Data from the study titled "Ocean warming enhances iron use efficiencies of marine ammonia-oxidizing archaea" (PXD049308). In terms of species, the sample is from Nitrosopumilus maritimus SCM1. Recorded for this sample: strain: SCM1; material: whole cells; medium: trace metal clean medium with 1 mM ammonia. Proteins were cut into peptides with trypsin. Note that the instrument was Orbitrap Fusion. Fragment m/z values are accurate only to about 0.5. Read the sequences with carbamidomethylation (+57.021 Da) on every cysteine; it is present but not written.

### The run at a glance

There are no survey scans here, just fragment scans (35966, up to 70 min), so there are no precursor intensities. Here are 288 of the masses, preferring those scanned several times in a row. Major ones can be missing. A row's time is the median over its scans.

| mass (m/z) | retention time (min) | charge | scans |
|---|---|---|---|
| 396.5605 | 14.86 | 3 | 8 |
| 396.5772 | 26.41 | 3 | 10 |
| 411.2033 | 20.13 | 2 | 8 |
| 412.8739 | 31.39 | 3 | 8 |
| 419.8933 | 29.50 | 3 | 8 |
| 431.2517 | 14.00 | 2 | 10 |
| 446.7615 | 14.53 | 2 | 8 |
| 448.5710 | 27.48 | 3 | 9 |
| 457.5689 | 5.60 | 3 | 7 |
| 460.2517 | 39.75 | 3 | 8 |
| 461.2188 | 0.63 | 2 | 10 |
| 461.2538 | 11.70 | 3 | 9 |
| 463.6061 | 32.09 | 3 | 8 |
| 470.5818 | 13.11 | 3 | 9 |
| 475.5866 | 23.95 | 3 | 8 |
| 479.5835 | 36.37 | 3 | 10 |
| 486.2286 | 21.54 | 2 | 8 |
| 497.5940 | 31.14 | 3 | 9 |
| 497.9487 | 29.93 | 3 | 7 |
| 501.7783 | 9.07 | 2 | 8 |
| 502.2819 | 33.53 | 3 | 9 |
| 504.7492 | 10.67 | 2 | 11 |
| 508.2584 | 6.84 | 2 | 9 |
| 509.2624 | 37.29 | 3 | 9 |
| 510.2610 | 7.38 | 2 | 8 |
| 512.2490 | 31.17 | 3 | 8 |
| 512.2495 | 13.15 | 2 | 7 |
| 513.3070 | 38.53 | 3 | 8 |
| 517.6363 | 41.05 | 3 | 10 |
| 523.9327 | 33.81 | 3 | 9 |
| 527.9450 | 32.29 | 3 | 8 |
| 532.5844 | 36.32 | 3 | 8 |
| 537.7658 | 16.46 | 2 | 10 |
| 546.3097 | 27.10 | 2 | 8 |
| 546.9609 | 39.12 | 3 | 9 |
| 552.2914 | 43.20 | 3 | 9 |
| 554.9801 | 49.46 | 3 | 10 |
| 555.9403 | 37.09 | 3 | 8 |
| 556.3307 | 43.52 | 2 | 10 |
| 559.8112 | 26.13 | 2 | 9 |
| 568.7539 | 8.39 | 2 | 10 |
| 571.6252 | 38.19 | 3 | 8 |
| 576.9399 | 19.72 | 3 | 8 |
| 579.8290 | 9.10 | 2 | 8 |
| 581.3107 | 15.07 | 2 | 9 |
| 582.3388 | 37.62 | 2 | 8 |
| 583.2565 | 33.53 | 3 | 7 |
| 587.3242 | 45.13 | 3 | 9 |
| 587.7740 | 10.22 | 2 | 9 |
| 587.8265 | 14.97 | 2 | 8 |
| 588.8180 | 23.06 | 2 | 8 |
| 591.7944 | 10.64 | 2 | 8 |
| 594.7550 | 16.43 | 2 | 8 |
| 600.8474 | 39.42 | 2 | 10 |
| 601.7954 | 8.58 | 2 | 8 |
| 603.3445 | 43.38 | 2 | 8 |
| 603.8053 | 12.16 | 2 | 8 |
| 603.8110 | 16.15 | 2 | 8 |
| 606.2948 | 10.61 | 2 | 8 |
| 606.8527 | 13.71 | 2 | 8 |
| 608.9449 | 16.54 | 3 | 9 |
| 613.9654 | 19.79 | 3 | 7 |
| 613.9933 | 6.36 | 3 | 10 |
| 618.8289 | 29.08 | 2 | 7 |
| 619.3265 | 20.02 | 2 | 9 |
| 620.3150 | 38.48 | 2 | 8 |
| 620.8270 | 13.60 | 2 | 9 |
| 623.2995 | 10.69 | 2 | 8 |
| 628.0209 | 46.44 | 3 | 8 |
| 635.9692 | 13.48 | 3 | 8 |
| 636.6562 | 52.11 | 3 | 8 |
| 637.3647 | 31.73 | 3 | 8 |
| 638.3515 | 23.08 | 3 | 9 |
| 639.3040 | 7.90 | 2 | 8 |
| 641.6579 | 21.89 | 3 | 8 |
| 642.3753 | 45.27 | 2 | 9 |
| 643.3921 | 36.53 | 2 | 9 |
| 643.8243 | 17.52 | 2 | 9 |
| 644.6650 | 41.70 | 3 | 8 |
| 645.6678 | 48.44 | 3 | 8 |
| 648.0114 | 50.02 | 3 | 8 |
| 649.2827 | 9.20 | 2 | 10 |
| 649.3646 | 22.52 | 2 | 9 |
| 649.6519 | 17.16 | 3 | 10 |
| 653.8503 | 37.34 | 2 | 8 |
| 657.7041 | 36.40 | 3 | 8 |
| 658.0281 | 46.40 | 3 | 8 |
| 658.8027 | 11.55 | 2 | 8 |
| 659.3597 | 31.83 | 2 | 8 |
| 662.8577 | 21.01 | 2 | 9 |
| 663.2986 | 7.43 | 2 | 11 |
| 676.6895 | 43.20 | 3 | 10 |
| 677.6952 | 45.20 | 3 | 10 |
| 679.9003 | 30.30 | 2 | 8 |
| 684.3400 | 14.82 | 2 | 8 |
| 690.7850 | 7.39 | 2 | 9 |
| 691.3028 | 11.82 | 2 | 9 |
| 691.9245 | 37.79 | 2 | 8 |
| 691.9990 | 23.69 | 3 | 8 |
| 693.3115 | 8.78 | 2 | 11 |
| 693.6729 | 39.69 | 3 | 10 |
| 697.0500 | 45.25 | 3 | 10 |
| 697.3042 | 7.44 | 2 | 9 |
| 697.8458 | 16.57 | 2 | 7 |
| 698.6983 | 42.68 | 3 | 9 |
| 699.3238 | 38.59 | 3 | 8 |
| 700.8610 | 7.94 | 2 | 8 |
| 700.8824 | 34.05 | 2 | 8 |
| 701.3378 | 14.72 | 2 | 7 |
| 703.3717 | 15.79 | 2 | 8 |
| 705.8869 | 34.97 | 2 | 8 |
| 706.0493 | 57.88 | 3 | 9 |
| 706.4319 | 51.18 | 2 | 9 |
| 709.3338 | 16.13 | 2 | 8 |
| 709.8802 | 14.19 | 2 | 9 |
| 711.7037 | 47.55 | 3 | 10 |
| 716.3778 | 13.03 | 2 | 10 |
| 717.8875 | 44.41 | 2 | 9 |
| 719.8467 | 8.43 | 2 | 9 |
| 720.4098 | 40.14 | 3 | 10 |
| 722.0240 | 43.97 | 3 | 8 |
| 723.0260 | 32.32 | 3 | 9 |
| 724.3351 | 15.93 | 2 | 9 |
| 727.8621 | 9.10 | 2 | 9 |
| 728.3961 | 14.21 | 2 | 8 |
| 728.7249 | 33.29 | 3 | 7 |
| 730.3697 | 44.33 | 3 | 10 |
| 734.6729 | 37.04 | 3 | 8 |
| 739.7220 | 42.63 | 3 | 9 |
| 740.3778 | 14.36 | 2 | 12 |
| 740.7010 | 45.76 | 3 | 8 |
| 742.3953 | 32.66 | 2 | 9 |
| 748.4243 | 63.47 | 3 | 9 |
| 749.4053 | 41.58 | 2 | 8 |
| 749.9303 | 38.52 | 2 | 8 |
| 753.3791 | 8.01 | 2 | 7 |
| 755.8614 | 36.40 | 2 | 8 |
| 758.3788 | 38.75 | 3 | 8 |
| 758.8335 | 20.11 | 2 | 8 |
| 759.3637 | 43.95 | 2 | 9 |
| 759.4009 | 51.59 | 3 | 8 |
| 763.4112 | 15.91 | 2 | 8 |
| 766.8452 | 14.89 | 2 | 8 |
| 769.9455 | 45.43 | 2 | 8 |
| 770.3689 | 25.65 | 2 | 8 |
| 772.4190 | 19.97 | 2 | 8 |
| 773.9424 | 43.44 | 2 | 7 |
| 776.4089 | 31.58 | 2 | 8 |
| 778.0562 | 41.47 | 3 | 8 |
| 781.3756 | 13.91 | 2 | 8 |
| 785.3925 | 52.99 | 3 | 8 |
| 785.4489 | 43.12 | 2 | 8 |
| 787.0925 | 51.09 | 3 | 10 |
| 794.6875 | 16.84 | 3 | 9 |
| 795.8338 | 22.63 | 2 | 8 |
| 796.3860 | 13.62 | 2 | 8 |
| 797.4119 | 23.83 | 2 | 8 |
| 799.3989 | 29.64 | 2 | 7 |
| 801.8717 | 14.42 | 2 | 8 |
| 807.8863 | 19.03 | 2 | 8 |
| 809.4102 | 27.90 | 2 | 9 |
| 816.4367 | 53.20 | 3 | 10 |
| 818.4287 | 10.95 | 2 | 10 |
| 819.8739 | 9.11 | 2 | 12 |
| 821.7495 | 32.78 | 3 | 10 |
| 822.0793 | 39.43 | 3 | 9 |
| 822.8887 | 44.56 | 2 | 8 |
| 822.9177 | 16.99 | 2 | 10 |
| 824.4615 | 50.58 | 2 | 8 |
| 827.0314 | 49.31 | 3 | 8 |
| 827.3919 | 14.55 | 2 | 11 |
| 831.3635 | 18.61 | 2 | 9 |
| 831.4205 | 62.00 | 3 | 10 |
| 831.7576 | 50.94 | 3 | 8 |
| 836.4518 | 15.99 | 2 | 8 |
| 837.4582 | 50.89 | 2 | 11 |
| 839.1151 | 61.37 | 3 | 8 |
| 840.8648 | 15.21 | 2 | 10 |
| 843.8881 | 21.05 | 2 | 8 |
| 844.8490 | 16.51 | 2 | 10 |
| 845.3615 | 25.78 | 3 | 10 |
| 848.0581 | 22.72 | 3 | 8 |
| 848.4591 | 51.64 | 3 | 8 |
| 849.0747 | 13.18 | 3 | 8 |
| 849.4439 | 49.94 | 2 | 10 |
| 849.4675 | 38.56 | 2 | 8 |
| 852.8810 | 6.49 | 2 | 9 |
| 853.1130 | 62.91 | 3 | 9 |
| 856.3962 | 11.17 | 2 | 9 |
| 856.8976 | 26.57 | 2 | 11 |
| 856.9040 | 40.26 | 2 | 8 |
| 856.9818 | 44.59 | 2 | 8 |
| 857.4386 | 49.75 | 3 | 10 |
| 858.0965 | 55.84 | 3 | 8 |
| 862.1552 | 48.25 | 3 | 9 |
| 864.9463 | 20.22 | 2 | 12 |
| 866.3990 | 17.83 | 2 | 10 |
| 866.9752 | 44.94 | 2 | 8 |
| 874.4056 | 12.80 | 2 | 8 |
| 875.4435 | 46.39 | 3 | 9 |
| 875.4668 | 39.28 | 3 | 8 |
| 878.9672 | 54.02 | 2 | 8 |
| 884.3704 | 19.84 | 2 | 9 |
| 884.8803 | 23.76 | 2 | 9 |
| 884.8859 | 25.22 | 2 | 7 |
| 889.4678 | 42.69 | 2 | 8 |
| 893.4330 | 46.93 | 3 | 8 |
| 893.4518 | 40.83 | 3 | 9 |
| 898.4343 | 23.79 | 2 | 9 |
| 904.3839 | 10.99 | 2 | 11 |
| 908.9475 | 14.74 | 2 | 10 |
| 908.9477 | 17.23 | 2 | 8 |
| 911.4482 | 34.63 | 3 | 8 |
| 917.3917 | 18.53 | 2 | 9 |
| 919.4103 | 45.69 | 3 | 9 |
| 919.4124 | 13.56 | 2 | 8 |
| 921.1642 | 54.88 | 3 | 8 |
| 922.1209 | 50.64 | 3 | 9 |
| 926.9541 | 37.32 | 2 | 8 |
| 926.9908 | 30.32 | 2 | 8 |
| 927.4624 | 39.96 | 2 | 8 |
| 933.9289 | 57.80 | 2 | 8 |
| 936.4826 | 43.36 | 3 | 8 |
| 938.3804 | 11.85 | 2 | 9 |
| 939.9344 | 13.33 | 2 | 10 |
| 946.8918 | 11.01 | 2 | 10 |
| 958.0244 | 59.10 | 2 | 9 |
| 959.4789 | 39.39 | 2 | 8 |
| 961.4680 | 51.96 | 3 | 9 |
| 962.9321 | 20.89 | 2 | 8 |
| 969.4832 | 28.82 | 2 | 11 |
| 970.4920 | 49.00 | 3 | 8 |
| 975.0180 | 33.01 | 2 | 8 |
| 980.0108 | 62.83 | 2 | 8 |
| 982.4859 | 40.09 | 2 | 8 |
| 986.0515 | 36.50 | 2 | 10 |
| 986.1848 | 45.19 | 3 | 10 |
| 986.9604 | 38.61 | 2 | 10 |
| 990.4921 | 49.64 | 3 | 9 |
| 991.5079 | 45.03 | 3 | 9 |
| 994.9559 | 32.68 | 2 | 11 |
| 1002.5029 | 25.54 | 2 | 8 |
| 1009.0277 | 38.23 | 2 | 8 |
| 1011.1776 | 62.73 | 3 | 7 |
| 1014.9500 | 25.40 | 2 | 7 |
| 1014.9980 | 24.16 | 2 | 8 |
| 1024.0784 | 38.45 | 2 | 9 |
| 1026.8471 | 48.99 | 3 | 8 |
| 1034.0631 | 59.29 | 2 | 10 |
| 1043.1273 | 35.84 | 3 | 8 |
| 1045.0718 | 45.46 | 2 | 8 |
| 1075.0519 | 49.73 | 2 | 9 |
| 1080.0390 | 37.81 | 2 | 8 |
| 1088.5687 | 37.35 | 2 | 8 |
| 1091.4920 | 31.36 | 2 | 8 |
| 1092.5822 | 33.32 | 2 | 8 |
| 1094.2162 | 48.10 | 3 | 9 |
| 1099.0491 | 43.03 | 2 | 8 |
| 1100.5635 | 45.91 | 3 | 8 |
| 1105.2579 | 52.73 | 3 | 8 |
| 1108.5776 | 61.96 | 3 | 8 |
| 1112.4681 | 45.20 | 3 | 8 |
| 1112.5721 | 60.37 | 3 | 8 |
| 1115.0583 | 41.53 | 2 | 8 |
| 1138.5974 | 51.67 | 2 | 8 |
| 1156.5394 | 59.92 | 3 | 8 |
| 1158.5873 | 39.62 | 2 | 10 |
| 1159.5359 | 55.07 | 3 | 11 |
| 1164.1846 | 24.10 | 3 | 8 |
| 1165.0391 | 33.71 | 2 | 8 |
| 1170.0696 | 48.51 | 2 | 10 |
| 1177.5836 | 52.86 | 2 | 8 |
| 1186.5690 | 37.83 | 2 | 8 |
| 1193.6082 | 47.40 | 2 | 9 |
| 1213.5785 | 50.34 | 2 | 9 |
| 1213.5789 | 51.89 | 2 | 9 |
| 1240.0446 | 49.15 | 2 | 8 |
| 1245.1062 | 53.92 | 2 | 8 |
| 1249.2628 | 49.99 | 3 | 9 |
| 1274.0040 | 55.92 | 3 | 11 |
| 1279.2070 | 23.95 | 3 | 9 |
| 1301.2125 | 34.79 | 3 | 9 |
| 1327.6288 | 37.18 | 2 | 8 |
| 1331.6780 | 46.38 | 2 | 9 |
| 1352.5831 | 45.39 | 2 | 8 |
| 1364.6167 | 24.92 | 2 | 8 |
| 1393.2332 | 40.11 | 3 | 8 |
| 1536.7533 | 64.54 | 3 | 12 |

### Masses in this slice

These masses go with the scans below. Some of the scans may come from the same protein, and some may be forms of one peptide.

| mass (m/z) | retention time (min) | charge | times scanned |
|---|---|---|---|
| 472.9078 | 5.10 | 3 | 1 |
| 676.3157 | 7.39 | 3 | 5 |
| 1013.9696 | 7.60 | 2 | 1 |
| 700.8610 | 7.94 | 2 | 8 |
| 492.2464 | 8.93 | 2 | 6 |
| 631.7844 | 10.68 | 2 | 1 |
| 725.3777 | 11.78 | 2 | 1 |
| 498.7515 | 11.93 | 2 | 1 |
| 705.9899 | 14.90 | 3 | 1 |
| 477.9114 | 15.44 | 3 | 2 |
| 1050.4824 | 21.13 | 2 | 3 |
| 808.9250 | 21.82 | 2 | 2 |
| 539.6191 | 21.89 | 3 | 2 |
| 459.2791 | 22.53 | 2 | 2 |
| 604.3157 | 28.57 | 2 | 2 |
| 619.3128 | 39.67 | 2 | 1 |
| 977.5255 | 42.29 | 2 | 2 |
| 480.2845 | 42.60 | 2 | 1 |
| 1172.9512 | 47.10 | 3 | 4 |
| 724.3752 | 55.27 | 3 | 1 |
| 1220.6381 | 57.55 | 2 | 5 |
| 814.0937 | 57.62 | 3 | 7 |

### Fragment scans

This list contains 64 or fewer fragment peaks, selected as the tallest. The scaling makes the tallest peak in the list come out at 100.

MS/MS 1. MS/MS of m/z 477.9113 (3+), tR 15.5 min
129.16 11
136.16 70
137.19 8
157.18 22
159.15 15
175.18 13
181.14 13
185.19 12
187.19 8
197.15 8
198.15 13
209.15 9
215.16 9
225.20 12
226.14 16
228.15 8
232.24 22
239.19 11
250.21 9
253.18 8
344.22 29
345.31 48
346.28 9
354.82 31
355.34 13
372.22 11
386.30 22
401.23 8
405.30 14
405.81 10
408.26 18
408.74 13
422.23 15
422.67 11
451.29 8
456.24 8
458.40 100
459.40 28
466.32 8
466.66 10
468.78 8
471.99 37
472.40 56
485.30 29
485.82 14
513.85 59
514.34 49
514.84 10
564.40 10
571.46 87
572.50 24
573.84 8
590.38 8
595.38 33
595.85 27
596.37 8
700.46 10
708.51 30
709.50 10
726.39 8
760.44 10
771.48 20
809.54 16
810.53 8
Rank 1: QNYGCTHIIIGR
Conf.: almost certain
Source protein: Sulfate adenylyltransferase (sat, A9A541)
Explained peaks: 136.16: Imm-Y | 157.18: y1-H2O | 175.18: y1 | 215.16: a2 or y2-NH3 | 225.20: b2-H2O | 226.14: b2-NH3 | 232.24: y2 | 345.31: y3 | 354.82: y6++ | 405.30: y7++ | 422.23: b7-H2O++ | 458.40: y4 | 459.40: y4 M+1 | 471.99: parent-H2O+++ | 485.30: y8++ | 513.85: y9++ | 571.46: y5 | 572.50: y5 M+1 | 595.38: y10++ | 708.51: y6 | 709.50: y6 M+1 | 809.54: y7 | 810.53: y7 M+1

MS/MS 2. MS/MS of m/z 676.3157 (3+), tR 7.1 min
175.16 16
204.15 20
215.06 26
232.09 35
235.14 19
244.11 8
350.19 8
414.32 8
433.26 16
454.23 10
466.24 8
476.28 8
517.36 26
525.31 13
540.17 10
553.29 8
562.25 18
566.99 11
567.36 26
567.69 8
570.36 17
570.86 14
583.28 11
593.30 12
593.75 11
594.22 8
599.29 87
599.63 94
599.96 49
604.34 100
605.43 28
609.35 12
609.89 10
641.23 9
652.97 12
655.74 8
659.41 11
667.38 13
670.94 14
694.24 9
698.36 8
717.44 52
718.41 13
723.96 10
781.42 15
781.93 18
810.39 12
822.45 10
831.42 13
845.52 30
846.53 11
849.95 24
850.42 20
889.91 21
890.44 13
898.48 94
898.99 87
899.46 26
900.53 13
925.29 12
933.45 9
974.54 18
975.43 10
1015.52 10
Rank 1: ACPHDNDDKEQISGTALR
Conf.: almost certain
Source protein: Sulfate adenylyltransferase (sat, A9A541)
Explained peaks: 175.16: y1 | 204.15: a2 | 232.09: b2 | 414.32: y8-H2O++ | 466.24: b4 | 517.36: y5 | 599.63: y16+++ | 604.34: y6 | 605.43: y6 M+1 | 609.35: y11++ | 655.74: b11++ | 717.44: y7 | 718.41: y7 M+1 | 723.96: y13++ | 781.42: y14++ | 810.39: b7 | 845.52: y8 | 846.53: y8 M+1 | 849.95: y15++ | 898.48: y16++ | 925.29: b8 | 974.54: y9 | 975.43: y9 M+1

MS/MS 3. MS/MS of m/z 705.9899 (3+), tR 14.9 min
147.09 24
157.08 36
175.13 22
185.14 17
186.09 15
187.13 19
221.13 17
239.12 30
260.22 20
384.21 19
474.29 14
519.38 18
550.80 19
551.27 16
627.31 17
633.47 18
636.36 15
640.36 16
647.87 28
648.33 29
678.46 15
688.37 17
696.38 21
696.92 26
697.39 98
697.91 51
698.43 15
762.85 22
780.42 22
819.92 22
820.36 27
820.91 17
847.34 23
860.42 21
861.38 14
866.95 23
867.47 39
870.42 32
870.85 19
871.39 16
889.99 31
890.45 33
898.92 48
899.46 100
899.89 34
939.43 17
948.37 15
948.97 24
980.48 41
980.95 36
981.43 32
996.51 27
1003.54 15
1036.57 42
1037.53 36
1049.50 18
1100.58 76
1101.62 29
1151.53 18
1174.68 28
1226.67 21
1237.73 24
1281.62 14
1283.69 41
Rank 1: GVYGTNDTAHPGVAYTM(ox)SMK
Conf.: more likely than not
Other candidates: GVYGTNDTAHPGVAYTMSM(ox)K [less likely]
Source protein: Sulfate adenylyltransferase (sat, A9A541)
Explained peaks for the leading candidate: 147.09: y1 | 157.08: b2 | 260.22: y2-H2O | 550.80: y10++ | 762.85: y14++ | 820.36: y15++ | 847.34: y7 | 867.47: b17-H2O++ | 870.42: y16++ | 898.92: y17++ | 980.48: y18++ | 1003.54: y9 | 1100.58: y10 | 1101.62: y10 M+1 | 1237.73: y11

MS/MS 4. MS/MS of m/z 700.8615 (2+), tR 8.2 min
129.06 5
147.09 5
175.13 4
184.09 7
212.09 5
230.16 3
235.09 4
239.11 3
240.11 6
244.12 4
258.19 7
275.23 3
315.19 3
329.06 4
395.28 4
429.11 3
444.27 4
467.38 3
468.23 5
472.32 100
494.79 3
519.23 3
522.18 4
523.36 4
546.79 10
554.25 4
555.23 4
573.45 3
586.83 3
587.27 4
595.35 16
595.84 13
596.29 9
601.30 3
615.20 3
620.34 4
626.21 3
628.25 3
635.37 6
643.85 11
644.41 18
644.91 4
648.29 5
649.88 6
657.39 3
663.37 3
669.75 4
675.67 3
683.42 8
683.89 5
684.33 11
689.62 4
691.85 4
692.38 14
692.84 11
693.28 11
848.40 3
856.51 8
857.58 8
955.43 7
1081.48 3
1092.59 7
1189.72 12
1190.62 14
Rank 1: NPPHVAHEMLQK
Conf.: almost certain
Source protein: Sulfate adenylyltransferase (sat, A9A541)
Explained peaks: 129.06: y1-H2O | 147.09: y1 | 184.09: a2 | 212.09: b2 | 258.19: y2-NH3 | 275.23: y2 | 519.23: y4 | 546.79: y9++ | 595.35: y10++ | 643.85: y11++ | 648.29: y5 | 692.84: parent-NH3++ | 856.51: y7 | 955.43: y8 | 1092.59: y9 | 1189.72: y10

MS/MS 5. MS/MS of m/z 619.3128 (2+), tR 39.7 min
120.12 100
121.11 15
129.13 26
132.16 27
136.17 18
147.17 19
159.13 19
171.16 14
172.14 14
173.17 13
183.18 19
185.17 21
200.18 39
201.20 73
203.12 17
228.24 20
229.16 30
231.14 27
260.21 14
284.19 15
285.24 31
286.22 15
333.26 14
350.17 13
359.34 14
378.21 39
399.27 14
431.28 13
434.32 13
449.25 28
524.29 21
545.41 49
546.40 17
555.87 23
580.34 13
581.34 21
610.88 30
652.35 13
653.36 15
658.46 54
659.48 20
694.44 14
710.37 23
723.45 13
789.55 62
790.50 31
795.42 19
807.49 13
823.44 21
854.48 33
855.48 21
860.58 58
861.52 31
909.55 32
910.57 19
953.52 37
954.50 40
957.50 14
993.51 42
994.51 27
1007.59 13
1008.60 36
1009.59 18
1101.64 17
Rank 1: DDFAMIGEVIK
Conf.: almost certain
Source protein: Excinuclease ABC, C subunit (Nmar_1103, A9A4M1)
Explained peaks: 120.12: Imm-F | 129.13: y1-H2O | 147.17: y1 | 203.12: a2 | 231.14: b2 | 260.21: y2 | 350.17: a3 | 359.34: y3 | 378.21: b3 | 449.25: b4 | 545.41: y5 | 546.40: y5 M+1 | 580.34: b5 | 658.46: y6 | 659.48: y6 M+1 | 789.55: y7 | 790.50: y7 M+1 | 860.58: y8 | 861.52: y8 M+1 | 1007.59: y9

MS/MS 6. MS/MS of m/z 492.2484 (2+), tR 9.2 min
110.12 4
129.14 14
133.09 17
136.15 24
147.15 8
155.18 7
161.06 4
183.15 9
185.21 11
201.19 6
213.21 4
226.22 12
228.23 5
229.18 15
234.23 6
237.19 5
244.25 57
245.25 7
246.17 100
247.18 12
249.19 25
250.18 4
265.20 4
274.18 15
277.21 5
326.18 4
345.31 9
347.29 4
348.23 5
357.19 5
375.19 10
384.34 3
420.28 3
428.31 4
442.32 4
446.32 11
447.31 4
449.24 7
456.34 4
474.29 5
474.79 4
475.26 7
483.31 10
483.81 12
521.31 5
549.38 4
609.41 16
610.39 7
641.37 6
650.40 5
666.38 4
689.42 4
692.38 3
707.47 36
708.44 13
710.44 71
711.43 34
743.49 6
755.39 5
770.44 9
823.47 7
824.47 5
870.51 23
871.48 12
Rank 1: CLTYTTPK
Conf.: almost certain
Source protein: Sulfate adenylyltransferase (sat, A9A541)
Explained peaks: 129.14: y1-H2O | 133.09: a1 | 136.15: Imm-Y | 147.15: y1 | 226.22: y2-H2O | 244.25: y2 | 246.17: a2 | 274.18: b2 | 345.31: y3 | 347.29: a3 | 357.19: b3-H2O | 375.19: b3 | 428.31: y4-H2O | 446.32: y4 | 447.31: y4 M+1 | 483.31: parent-H2O++ | 609.41: y5 | 610.39: y5 M+1 | 692.38: y6-H2O | 710.44: y6 | 711.43: y6 M+1 | 823.47: y7

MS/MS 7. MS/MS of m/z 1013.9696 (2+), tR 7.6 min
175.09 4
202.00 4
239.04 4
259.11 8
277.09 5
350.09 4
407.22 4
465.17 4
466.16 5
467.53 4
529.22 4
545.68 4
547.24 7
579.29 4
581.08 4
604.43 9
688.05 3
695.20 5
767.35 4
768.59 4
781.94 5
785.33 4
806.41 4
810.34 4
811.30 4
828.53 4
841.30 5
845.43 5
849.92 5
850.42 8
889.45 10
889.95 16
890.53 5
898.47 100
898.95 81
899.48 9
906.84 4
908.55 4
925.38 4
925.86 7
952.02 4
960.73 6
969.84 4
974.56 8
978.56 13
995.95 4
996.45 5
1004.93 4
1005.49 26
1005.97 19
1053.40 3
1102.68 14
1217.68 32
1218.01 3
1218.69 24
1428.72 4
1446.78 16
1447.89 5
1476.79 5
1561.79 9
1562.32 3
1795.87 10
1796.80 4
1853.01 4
The same neutral mass as scan 2, in a different charge state. Recurring here: that scan's b7, b8, y1, y6, y8, y9, y15++ and y16++.
Rank 1: ACPHDNDDKEQISGTALR
Conf.: almost certain
Source protein: Sulfate adenylyltransferase (sat, A9A541)
Explained peaks: 175.09: y1 | 466.16: b4 | 604.43: y6 | 695.20: b6 | 810.34: b7 | 828.53: y8-NH3 | 845.43: y8 | 849.92: y15++ | 889.45: y16-H2O++ | 898.47: y16++ | 925.38: b8 | 974.56: y9 | 978.56: y17++ | 1004.93: parent-H2O++ | 1053.40: b9 | 1102.68: y10 | 1217.68: y11 | 1428.72: y13-H2O | 1446.78: y13 | 1447.89: y13 M+1 | 1561.79: y14 | 1795.87: y16 | 1796.80: y16 M+1

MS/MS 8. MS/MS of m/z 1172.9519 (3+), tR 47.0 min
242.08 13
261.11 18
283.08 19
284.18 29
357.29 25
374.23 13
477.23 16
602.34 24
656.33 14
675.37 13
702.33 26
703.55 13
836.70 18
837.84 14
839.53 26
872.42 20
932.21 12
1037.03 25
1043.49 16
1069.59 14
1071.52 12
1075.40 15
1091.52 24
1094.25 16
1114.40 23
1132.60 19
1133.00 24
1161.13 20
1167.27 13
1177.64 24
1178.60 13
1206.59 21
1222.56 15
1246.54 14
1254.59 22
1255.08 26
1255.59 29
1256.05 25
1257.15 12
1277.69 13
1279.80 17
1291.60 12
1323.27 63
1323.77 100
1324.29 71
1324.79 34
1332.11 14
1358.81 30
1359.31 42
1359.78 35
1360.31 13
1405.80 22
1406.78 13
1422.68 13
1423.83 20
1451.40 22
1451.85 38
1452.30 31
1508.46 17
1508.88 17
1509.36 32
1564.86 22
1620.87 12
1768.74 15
Rank 1: EMIQNGQAPSQFILRPEVAQVILDHPKPFVD
Conf.: highly likely
Source protein: Sulfate adenylyltransferase (sat, A9A541)
Explained peaks: 261.11: b2 | 374.23: b3 | 477.23: y4 | 602.34: y16+++ | 656.33: b6-NH3 | 702.33: y6 | 839.53: y7 | 872.42: b8 | 1037.03: y18++ | 1279.80: y11 | 1323.27: y23++ | 1358.81: y24++ | 1422.68: y25++ | 1451.40: y26++ | 1508.46: y27++

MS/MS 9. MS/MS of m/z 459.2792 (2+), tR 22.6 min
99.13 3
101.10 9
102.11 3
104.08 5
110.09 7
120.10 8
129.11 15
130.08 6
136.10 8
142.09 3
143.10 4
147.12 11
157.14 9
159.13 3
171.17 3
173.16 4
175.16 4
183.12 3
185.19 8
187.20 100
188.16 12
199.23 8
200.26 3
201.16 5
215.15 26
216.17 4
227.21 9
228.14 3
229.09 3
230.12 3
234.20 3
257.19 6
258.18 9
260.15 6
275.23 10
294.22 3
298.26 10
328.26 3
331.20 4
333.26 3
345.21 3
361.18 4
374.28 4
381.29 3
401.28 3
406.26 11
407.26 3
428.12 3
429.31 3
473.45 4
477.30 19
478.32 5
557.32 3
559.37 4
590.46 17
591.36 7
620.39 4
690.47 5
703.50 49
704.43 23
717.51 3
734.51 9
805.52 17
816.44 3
Rank 1: TILLAMQK
Conf.: almost certain
Source protein: dTDP-glucose 4,6-dehydratase (Nmar_0125, A9A1Q4)
Explained peaks: 104.08: Imm-M | 129.11: y1-H2O | 147.12: y1 | 187.20: a2 | 215.15: b2 | 257.19: y2-H2O | 258.18: y2-NH3 | 275.23: y2 | 328.26: b3 | 406.26: y3 | 407.26: y3 M+1 | 477.30: y4 | 478.32: y4 M+1 | 590.46: y5 | 591.36: y5 M+1 | 703.50: y6 | 704.43: y6 M+1

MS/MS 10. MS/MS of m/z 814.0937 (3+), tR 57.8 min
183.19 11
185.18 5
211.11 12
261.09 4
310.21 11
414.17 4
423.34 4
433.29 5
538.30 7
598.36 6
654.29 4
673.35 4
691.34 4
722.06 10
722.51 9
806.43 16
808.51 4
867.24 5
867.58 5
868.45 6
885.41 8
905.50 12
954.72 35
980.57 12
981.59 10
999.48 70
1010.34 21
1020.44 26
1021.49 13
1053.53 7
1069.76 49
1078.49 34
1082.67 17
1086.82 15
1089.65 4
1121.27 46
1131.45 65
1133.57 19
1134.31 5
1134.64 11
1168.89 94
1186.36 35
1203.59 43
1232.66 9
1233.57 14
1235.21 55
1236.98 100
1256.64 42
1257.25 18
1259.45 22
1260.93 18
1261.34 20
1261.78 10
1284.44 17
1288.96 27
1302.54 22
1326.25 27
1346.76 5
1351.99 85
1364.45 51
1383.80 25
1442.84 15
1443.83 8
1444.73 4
Rank 1: LANDLAWTIPIVLDVDEETANK
Conf.: highly likely
Source protein: Sulfate adenylyltransferase (sat, A9A541)
Explained peaks: 185.18: b2 | 261.09: y2 | 414.17: b4 | 433.29: y4 | 598.36: b6 | 654.29: b12++ | 691.34: y6 | 722.06: y13++ | 806.43: y7 | 867.58: b8-H2O | 868.45: b8-NH3 | 885.41: b8 | 905.50: y8 | 980.57: b9-H2O | 1020.44: y9 | 1021.49: y9 M+1 | 1078.49: b10-NH3 | 1133.57: y10 | 1232.66: y11 | 1442.84: y13 | 1443.83: y13 M+1

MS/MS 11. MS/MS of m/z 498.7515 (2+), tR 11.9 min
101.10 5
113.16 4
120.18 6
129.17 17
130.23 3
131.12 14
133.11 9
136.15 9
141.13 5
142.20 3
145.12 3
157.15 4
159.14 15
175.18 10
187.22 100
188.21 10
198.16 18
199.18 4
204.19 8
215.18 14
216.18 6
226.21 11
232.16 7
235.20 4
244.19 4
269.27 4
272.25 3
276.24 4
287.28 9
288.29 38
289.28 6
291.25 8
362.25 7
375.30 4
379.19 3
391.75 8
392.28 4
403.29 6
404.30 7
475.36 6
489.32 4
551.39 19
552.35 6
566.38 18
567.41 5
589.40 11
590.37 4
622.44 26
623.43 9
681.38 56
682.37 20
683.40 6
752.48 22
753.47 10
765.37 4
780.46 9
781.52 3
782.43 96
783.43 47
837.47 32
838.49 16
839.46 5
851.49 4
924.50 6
Rank 1: TICAFQTR
Conf.: almost certain
Source protein: Sulfate adenylyltransferase (sat, A9A541)
Explained peaks: 120.18: Imm-F | 157.15: y1-H2O | 175.18: y1 | 187.22: a2 | 198.16: b2-NH3 | 215.18: b2 | 276.24: y2 | 375.30: b3 | 391.75: y6++ | 404.30: y3 | 551.39: y4 | 552.35: y4 M+1 | 622.44: y5 | 623.43: y5 M+1 | 765.37: y6-NH3 | 782.43: y6 | 783.43: y6 M+1

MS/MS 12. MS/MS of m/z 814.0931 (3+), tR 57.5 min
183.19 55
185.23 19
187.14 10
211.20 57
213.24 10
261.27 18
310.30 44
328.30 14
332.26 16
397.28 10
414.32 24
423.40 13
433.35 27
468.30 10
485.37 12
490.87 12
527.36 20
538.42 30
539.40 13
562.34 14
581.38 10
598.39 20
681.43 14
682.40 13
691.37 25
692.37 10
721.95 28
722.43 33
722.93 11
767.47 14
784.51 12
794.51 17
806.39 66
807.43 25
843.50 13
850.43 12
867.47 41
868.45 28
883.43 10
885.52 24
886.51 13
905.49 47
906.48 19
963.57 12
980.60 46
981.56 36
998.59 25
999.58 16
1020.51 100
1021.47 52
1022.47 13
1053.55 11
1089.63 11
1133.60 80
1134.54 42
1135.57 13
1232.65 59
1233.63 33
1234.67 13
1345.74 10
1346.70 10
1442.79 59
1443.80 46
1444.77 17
The same precursor as scan 10 and at about the same time. Shared peaks include that scan's y6, y7, y8, y9, y10, y11, y13 and y13++.
Rank 1: LANDLAWTIPIVLDVDEETANK
Conf.: almost certain
Source protein: Sulfate adenylyltransferase (sat, A9A541)
Explained peaks: 185.23: b2 | 261.27: y2 | 332.26: y3 | 397.28: b4-NH3 | 414.32: b4 | 433.35: y4 | 527.36: b5 | 562.34: y5 | 581.38: b6-NH3 | 598.39: b6 | 691.37: y6 | 692.37: y6 M+1 | 721.95: y13++ | 767.47: b7-NH3 | 784.51: b7 | 806.39: y7 | 807.43: y7 M+1 | 867.47: b8-H2O | 885.52: b8 | 886.51: b8 M+1 | 905.49: y8 | 906.48: y8 M+1 | 980.60: b9-H2O | 981.56: b9-H2O M+1 | 998.59: b9 | 999.58: b9 M+1 | 1020.51: y9 | 1021.47: y9 M+1 | 1133.60: y10 | 1134.54: y10 M+1 | 1232.65: y11 | 1233.63: y11 M+1 | 1345.74: y12 | 1346.70: y12 M+1 | 1442.79: y13 | 1443.80: y13 M+1

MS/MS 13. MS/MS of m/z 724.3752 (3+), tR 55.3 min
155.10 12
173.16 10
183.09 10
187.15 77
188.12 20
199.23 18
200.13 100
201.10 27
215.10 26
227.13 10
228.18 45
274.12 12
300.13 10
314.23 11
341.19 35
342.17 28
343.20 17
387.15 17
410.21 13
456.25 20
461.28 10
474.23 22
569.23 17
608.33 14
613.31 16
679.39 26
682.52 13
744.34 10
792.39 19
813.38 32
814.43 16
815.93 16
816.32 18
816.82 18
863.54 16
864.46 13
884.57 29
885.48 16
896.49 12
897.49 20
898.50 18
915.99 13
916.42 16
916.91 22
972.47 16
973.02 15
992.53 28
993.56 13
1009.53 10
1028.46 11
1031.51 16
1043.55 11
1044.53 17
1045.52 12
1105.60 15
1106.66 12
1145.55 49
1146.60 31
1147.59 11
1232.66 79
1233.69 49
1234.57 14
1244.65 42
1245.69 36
Rank 1: NLISISDAIVNFAAESHVDR
Conf.: almost certain
Source protein: dTDP-glucose 4,6-dehydratase (Nmar_0125, A9A1Q4)
Explained peaks: 200.13: a2 | 228.18: b2 | 341.19: b3 | 613.31: y5 | 679.39: y12++ | 813.38: y7 | 815.93: y15++ | 884.57: y8 | 885.48: y8 M+1 | 915.99: y17++ | 972.47: y18++ | 1031.51: y9 | 1145.55: y10 | 1146.60: y10 M+1 | 1244.65: y11 | 1245.69: y11 M+1

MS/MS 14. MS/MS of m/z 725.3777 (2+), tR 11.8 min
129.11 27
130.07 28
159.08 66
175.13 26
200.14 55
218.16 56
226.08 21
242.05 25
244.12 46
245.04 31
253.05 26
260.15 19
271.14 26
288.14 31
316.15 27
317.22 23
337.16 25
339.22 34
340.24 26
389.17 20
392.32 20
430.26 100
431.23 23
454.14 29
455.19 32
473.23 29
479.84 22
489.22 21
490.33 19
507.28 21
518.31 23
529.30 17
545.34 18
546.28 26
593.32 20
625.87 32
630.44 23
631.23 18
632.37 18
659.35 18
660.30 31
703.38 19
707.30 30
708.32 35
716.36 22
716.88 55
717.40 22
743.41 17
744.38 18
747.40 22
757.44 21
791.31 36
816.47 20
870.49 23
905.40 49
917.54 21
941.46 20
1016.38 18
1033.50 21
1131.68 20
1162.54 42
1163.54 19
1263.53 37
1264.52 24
Rank 1: AQYEALVETNRR
Conf.: more likely than not
Explained peaks: 175.13: y1 | 200.14: b2 | 479.84: y8++ | 529.30: y4-NH3 | 545.34: b5-H2O | 546.28: y4 or b5-NH3 | 625.87: y10++ | 659.35: b6-NH3 | 716.36: parent-H2O++ | 757.44: b7-H2O or y6-NH3 | 870.49: y7-NH3 | 941.46: y8-NH3

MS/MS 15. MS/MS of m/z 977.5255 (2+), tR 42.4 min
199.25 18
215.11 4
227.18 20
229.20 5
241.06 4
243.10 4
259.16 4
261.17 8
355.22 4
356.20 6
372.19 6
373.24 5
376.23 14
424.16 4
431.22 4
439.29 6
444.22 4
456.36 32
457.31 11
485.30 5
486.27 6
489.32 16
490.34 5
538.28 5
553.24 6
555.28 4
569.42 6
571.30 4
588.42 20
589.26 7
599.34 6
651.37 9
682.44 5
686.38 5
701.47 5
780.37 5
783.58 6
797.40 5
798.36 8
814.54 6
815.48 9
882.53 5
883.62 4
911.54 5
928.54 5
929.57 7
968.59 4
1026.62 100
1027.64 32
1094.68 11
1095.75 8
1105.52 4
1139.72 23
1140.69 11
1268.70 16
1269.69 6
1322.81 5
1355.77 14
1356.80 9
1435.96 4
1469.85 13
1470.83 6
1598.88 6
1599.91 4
Rank 1: LLEENSELPDLIVIDGGK
Conf.: almost certain
Source protein: Excinuclease ABC, C subunit (Nmar_1103, A9A4M1)
Explained peaks: 199.25: a2 | 227.18: b2 | 243.10: y3-H2O | 261.17: y3 | 356.20: b3 | 376.23: y4 | 456.36: y9-H2O++ | 485.30: b4 | 489.32: y5 | 490.34: y5 M+1 | 588.42: y6 | 589.26: y6 M+1 | 599.34: b5 | 686.38: b6 | 701.47: y7 | 797.40: b7-H2O | 798.36: b7-NH3 | 814.54: y8 | 815.48: b7 | 928.54: b8 | 929.57: y9 | 968.59: parent-H2O++ | 1026.62: y10 | 1027.64: y10 M+1 | 1139.72: y11 | 1140.69: y11 M+1 | 1268.70: y12 | 1269.69: y12 M+1 | 1355.77: y13 | 1356.80: y13 M+1 | 1469.85: y14 | 1470.83: y14 M+1 | 1598.88: y15 | 1599.91: y15 M+1

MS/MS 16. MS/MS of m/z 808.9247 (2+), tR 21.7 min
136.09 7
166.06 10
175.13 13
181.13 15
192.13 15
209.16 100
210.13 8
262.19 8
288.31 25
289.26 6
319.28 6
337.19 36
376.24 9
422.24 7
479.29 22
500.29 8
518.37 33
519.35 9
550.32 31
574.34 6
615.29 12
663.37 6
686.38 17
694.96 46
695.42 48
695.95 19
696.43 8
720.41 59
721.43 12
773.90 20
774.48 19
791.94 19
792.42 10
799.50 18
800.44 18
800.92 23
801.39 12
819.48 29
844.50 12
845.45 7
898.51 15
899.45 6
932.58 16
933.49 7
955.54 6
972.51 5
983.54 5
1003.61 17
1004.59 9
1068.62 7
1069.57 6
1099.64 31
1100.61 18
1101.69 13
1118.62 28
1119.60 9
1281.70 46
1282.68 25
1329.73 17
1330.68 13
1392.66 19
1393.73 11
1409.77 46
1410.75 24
Rank 1: IDFIQRPNDTEIR
Conf.: almost certain
Source protein: Sulfate adenylyltransferase (sat, A9A541)
Explained peaks: 175.13: y1 | 288.31: y2 | 376.24: b3 | 500.29: y4-H2O | 518.37: y4 | 519.35: y4 M+1 | 550.32: b9++ | 615.29: y5-H2O | 694.96: y11++ | 844.50: y7 | 845.45: y7 M+1 | 983.54: y8-NH3 | 1099.64: b9 | 1100.61: b9 M+1 | 1329.73: b11 | 1330.68: b11 M+1

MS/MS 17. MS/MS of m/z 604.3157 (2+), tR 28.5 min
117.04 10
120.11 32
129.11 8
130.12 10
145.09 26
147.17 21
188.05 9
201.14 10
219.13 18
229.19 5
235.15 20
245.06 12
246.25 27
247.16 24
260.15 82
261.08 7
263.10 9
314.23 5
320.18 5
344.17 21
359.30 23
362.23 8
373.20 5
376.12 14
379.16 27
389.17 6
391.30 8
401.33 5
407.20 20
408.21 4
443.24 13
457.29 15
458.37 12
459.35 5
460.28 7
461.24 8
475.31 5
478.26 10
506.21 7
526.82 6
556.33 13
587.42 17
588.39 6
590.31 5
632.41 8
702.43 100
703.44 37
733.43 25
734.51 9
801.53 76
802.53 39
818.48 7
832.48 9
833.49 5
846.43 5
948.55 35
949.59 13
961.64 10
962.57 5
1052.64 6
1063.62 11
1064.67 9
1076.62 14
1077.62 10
Rank 1: SGDFVDEVIVK
Conf.: almost certain
Source protein: Sulfate adenylyltransferase (sat, A9A541)
Explained peaks: 117.04: a2 | 120.11: Imm-F | 129.11: y1-H2O | 130.12: y1-NH3 | 145.09: b2 | 147.17: y1 | 229.19: y2-NH3 | 246.25: y2 | 260.15: b3 | 359.30: y3 | 379.16: a4 | 389.17: b4-H2O | 401.33: y7++ | 407.20: b4 | 408.21: b4 M+1 | 458.37: y4 | 459.35: y4 M+1 | 478.26: a5 | 506.21: b5 | 587.42: y5 | 588.39: y5 M+1 | 702.43: y6 | 703.44: y6 M+1 | 801.53: y7 | 802.53: y7 M+1 | 948.55: y8 | 949.59: y8 M+1 | 1063.62: y9 | 1064.67: y9 M+1

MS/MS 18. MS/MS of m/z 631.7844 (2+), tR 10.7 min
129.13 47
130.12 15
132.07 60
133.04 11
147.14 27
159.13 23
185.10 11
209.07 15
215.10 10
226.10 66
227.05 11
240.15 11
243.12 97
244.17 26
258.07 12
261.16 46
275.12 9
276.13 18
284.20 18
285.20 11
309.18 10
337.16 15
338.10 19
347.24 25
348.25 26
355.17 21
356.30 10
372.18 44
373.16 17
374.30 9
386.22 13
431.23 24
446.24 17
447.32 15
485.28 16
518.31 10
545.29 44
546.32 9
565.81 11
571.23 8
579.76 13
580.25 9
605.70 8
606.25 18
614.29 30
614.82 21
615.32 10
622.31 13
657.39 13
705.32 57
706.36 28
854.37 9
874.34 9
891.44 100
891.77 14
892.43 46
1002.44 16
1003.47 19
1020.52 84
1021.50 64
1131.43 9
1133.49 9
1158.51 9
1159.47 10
Rank 1: NQEWCNGINK
Conf.: almost certain
Source protein: dTDP-glucose 4,6-dehydratase (Nmar_0125, A9A1Q4)
Explained peaks: 129.13: y1-H2O | 147.14: y1 | 159.13: Imm-W | 215.10: a2 | 226.10: b2-NH3 | 243.12: b2 | 261.16: y2 | 355.17: b3-NH3 | 372.18: b3 | 374.30: y3 | 431.23: y4 | 446.24: y7++ | 545.29: y5 | 546.32: y5 M+1 | 705.32: y6 | 706.36: y6 M+1 | 891.44: y7 | 1002.44: b8 | 1003.47: y8-NH3 | 1020.52: y8 | 1021.50: y8 M+1

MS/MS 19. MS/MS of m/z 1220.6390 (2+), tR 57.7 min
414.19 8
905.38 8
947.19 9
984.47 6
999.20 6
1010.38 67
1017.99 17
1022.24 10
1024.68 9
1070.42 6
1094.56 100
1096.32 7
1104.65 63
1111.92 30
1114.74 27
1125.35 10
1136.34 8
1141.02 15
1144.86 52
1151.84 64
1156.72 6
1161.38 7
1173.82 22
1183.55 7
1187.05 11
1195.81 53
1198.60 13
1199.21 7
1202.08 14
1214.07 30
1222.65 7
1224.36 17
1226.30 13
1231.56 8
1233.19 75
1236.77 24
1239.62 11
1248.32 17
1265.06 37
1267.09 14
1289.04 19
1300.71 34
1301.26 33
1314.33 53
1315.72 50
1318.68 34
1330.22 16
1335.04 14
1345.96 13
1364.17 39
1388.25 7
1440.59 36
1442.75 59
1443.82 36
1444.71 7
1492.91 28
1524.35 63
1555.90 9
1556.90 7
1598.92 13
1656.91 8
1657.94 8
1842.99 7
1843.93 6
Same neutral mass as scan 10, in a different charge state and at about the same time. The peaks in common include scan 10's b4, y8 and y13.
Rank 1: LANDLAWTIPIVLDVDEETANK
Conf.: highly likely
Source protein: Sulfate adenylyltransferase (sat, A9A541)
Explained peaks: 414.19: b4 | 905.38: y8 | 1345.96: y12 | 1442.75: y13 | 1443.82: y13 M+1 | 1555.90: y14 | 1556.90: y14 M+1 | 1656.91: y15 | 1657.94: y15 M+1 | 1842.99: y16 | 1843.93: y16 M+1

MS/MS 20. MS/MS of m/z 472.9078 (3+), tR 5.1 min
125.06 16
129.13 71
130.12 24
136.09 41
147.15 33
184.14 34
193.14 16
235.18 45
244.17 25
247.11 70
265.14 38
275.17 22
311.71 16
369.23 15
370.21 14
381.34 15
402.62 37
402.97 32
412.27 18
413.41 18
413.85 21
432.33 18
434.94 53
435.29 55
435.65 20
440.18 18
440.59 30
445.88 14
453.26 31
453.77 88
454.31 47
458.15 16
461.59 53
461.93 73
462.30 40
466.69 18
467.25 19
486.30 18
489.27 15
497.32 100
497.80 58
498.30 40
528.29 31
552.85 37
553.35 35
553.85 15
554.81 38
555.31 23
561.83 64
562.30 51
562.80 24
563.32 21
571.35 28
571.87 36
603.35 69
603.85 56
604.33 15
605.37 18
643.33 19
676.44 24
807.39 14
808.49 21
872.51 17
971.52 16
Against scan 4, the neutral mass is about 15.99 Da heavier. Shared peaks include that scan's y1 and y2. Moved by the same mass, divided by the ion's charge: scan 4's y7 to 872.51, y8 to 971.52, y9++ to 554.81, y10++ to 603.35.
Rank 1: NPPHVAHEM(ox)LQK
Conf.: almost certain
Source protein: Sulfate adenylyltransferase (sat, A9A541)
Explained peaks: 129.13: y1-H2O | 147.15: y1 | 184.14: a2 | 275.17: y2 | 402.62: y10+++ | 435.29: y11+++ | 467.25: parent-H2O+++ | 486.30: y8++ | 554.81: y9++ | 571.87: b10++ | 603.35: y10++ | 872.51: y7 | 971.52: y8

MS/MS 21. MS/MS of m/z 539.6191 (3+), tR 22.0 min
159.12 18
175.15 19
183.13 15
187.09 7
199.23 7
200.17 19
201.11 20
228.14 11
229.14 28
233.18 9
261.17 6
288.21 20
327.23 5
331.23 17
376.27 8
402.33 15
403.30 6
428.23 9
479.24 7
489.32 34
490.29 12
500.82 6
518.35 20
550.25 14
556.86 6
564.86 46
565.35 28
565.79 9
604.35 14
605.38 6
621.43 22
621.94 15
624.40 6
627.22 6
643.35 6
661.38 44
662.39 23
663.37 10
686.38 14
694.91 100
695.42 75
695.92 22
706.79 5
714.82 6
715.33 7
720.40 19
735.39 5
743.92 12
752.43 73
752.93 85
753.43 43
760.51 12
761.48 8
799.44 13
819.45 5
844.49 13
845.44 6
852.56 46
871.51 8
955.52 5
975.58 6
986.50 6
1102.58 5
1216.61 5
Same neutral mass as scan 16, at another charge and at about the same time. Shared peaks include scan 16's b3, b9++, y1, y2, y4, y7 and y11++.
Rank 1: IDFIQRPNDTEIR
Conf.: almost certain
Source protein: Sulfate adenylyltransferase (sat, A9A541)
Explained peaks: 175.15: y1 | 201.11: a2 | 229.14: b2 | 288.21: y2 | 376.27: b3 | 489.32: b4 | 490.29: b4 M+1 | 500.82: y8++ | 518.35: y4 | 550.25: b9++ | 564.86: y9++ | 621.43: y10++ | 694.91: y11++ | 752.43: y12++ | 844.49: y7 | 845.44: y7 M+1

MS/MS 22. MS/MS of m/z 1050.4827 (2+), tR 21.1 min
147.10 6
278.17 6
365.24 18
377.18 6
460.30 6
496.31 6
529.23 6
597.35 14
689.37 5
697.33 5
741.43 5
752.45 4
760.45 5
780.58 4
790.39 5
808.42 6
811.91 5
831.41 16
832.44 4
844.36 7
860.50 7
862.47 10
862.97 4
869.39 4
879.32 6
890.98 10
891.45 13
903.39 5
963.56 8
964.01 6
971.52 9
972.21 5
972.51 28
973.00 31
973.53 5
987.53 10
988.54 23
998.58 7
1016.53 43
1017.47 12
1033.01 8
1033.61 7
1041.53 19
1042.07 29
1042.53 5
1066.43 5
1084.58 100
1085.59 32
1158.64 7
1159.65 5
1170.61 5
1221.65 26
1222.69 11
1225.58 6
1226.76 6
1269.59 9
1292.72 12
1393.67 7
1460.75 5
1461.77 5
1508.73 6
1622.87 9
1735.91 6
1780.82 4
Rank 1: GVYGTNDTAHPGVAYTMSMK
Conf.: almost certain
Source protein: Sulfate adenylyltransferase (sat, A9A541)
Explained peaks: 147.10: y1 | 278.17: y2 | 365.24: y3 | 377.18: b4 | 460.30: b5-H2O | 496.31: y4 | 597.35: y5 | 689.37: b7-H2O | 697.33: y13++ | 752.45: b15++ | 760.45: y6 | 790.39: b8-H2O | 808.42: b8 | 811.91: y15++ | 831.41: y7 | 832.44: y7 M+1 | 862.47: b9-NH3 | 879.32: b9 | 890.98: y17++ | 963.56: y18-H2O++ | 972.51: y18++ | 987.53: y9 | 988.54: a10 | 998.58: b10-H2O | 1016.53: b10 | 1017.47: b10 M+1 | 1041.53: parent-H2O++ | 1084.58: y10 | 1085.59: y10 M+1 | 1170.61: b12 | 1221.65: y11 | 1222.69: y11 M+1 | 1269.59: b13 | 1292.72: y12 | 1393.67: y13 | 1508.73: y14 | 1622.87: y15 | 1735.91: b17 | 1780.82: y17

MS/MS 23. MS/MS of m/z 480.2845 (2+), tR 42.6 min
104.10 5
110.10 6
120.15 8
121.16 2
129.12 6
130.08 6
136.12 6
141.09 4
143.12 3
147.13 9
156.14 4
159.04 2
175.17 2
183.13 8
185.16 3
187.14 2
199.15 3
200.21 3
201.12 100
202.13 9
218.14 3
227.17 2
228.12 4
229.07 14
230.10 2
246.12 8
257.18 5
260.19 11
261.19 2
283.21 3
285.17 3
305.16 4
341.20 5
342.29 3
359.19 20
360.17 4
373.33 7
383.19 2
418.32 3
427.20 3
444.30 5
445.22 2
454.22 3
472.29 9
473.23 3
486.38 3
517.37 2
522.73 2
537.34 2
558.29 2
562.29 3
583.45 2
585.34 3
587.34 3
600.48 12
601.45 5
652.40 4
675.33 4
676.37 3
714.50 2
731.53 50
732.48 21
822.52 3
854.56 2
Rank 1: DIMNLILK
Conf.: almost certain
Source protein: Excinuclease ABC, C subunit (Nmar_1103, A9A4M1)
Explained peaks: 104.10: Imm-M | 129.12: y1-H2O | 147.13: y1 | 201.12: a2 | 229.07: b2 | 260.19: y2 | 373.33: y3 | 486.38: y4 | 583.45: y5-NH3 | 587.34: b5 | 600.48: y5 | 601.45: y5 M+1 | 714.50: y6-NH3 | 731.53: y6 | 732.48: y6 M+1

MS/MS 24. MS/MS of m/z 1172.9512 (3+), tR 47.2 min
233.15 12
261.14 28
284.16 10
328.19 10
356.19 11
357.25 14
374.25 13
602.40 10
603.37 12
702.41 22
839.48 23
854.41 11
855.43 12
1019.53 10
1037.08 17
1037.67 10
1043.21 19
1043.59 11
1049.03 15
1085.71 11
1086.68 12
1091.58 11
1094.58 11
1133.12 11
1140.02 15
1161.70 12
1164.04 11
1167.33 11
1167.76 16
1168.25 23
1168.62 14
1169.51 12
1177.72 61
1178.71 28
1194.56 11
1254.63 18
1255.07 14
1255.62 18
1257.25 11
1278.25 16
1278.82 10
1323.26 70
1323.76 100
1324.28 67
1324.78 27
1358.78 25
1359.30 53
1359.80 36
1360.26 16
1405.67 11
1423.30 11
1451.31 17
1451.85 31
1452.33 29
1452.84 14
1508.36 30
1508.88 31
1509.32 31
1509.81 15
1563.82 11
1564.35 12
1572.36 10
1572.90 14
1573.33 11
The same precursor as scan 8 and at about the same time. The peaks in common include that scan's y6, y7, y16+++, y18++, y23++, y24++, y26++ and y27++.
Rank 1: EMIQNGQAPSQFILRPEVAQVILDHPKPFVD
Conf.: highly likely
Source protein: Sulfate adenylyltransferase (sat, A9A541)
Explained peaks: 233.15: y2 | 261.14: b2 | 356.19: b3-H2O | 374.25: b3 | 602.40: y16+++ | 702.41: y6 | 839.48: y7 | 854.41: b8-H2O or y15++ | 855.43: b8-NH3 | 1037.08: y18++ | 1086.68: y29+++ | 1323.26: y23++ | 1358.78: y24++ | 1451.31: y26++ | 1508.36: y27++ | 1572.36: y28++

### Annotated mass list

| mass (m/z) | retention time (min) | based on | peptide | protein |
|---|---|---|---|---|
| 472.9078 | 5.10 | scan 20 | NPPHVAHEM(ox)LQK | sat |
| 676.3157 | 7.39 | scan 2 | ACPHDNDDKEQISGTALR | sat |
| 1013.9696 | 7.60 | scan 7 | ACPHDNDDKEQISGTALR | sat |
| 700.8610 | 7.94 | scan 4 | NPPHVAHEMLQK | sat |
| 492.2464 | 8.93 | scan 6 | CLTYTTPK | sat |
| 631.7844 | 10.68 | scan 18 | NQEWCNGINK | dTDP-glucose 4,6-dehydratase (A9A1Q4) |
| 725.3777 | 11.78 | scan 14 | AQYEALVETNRR (uncertain) | - |
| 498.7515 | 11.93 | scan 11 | TICAFQTR | sat |
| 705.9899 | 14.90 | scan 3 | GVYGTNDTAHPGVAYTM(ox)SMK (site uncertain) | sat |
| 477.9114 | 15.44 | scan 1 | QNYGCTHIIIGR | sat |
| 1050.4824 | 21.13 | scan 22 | GVYGTNDTAHPGVAYTMSMK | sat |
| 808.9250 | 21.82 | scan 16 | IDFIQRPNDTEIR | sat |
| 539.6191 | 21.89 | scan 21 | IDFIQRPNDTEIR | sat |
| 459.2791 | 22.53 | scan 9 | TILLAMQK | dTDP-glucose 4,6-dehydratase (A9A1Q4) |
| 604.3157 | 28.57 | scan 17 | SGDFVDEVIVK | sat |
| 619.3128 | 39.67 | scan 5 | DDFAMIGEVIK | Excinuclease ABC, C subunit (A9A4M1) |
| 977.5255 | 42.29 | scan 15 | LLEENSELPDLIVIDGGK | Excinuclease ABC, C subunit (A9A4M1) |
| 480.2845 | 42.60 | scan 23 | DIMNLILK | Excinuclease ABC, C subunit (A9A4M1) |
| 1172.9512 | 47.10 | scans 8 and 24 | EMIQNGQAPSQFILRPEVAQVILDHPKPFVD | sat |
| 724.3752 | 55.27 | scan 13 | NLISISDAIVNFAAESHVDR | dTDP-glucose 4,6-dehydratase (A9A1Q4) |
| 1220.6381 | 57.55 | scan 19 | LANDLAWTIPIVLDVDEETANK | sat |
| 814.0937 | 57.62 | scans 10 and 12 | LANDLAWTIPIVLDVDEETANK | sat |

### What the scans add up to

- Scans 1, 2, 3, 4, 6, 7, 8, 10, 11, 12, 16, 17, 19, 20, 21, 22 and 24: 10 peptides of Sulfate adenylyltransferase (sat, A9A541). These scans cover residues 68-89, 125-144, 152-164, 184-203, 223-233, 273-284 and 324-380 of its 380 residues.
- Scans 5, 15 and 23: 3 peptides of Excinuclease ABC, C subunit (Nmar_1103, A9A4M1). These scans cover residues 342-349, 421-431 and 437-454 of its 528 residues.
- Scans 9, 13 and 18: 3 peptides of dTDP-glucose 4,6-dehydratase (Nmar_0125, A9A1Q4). These scans cover residues 68-87, 191-198 and 310-319 of its 329 residues.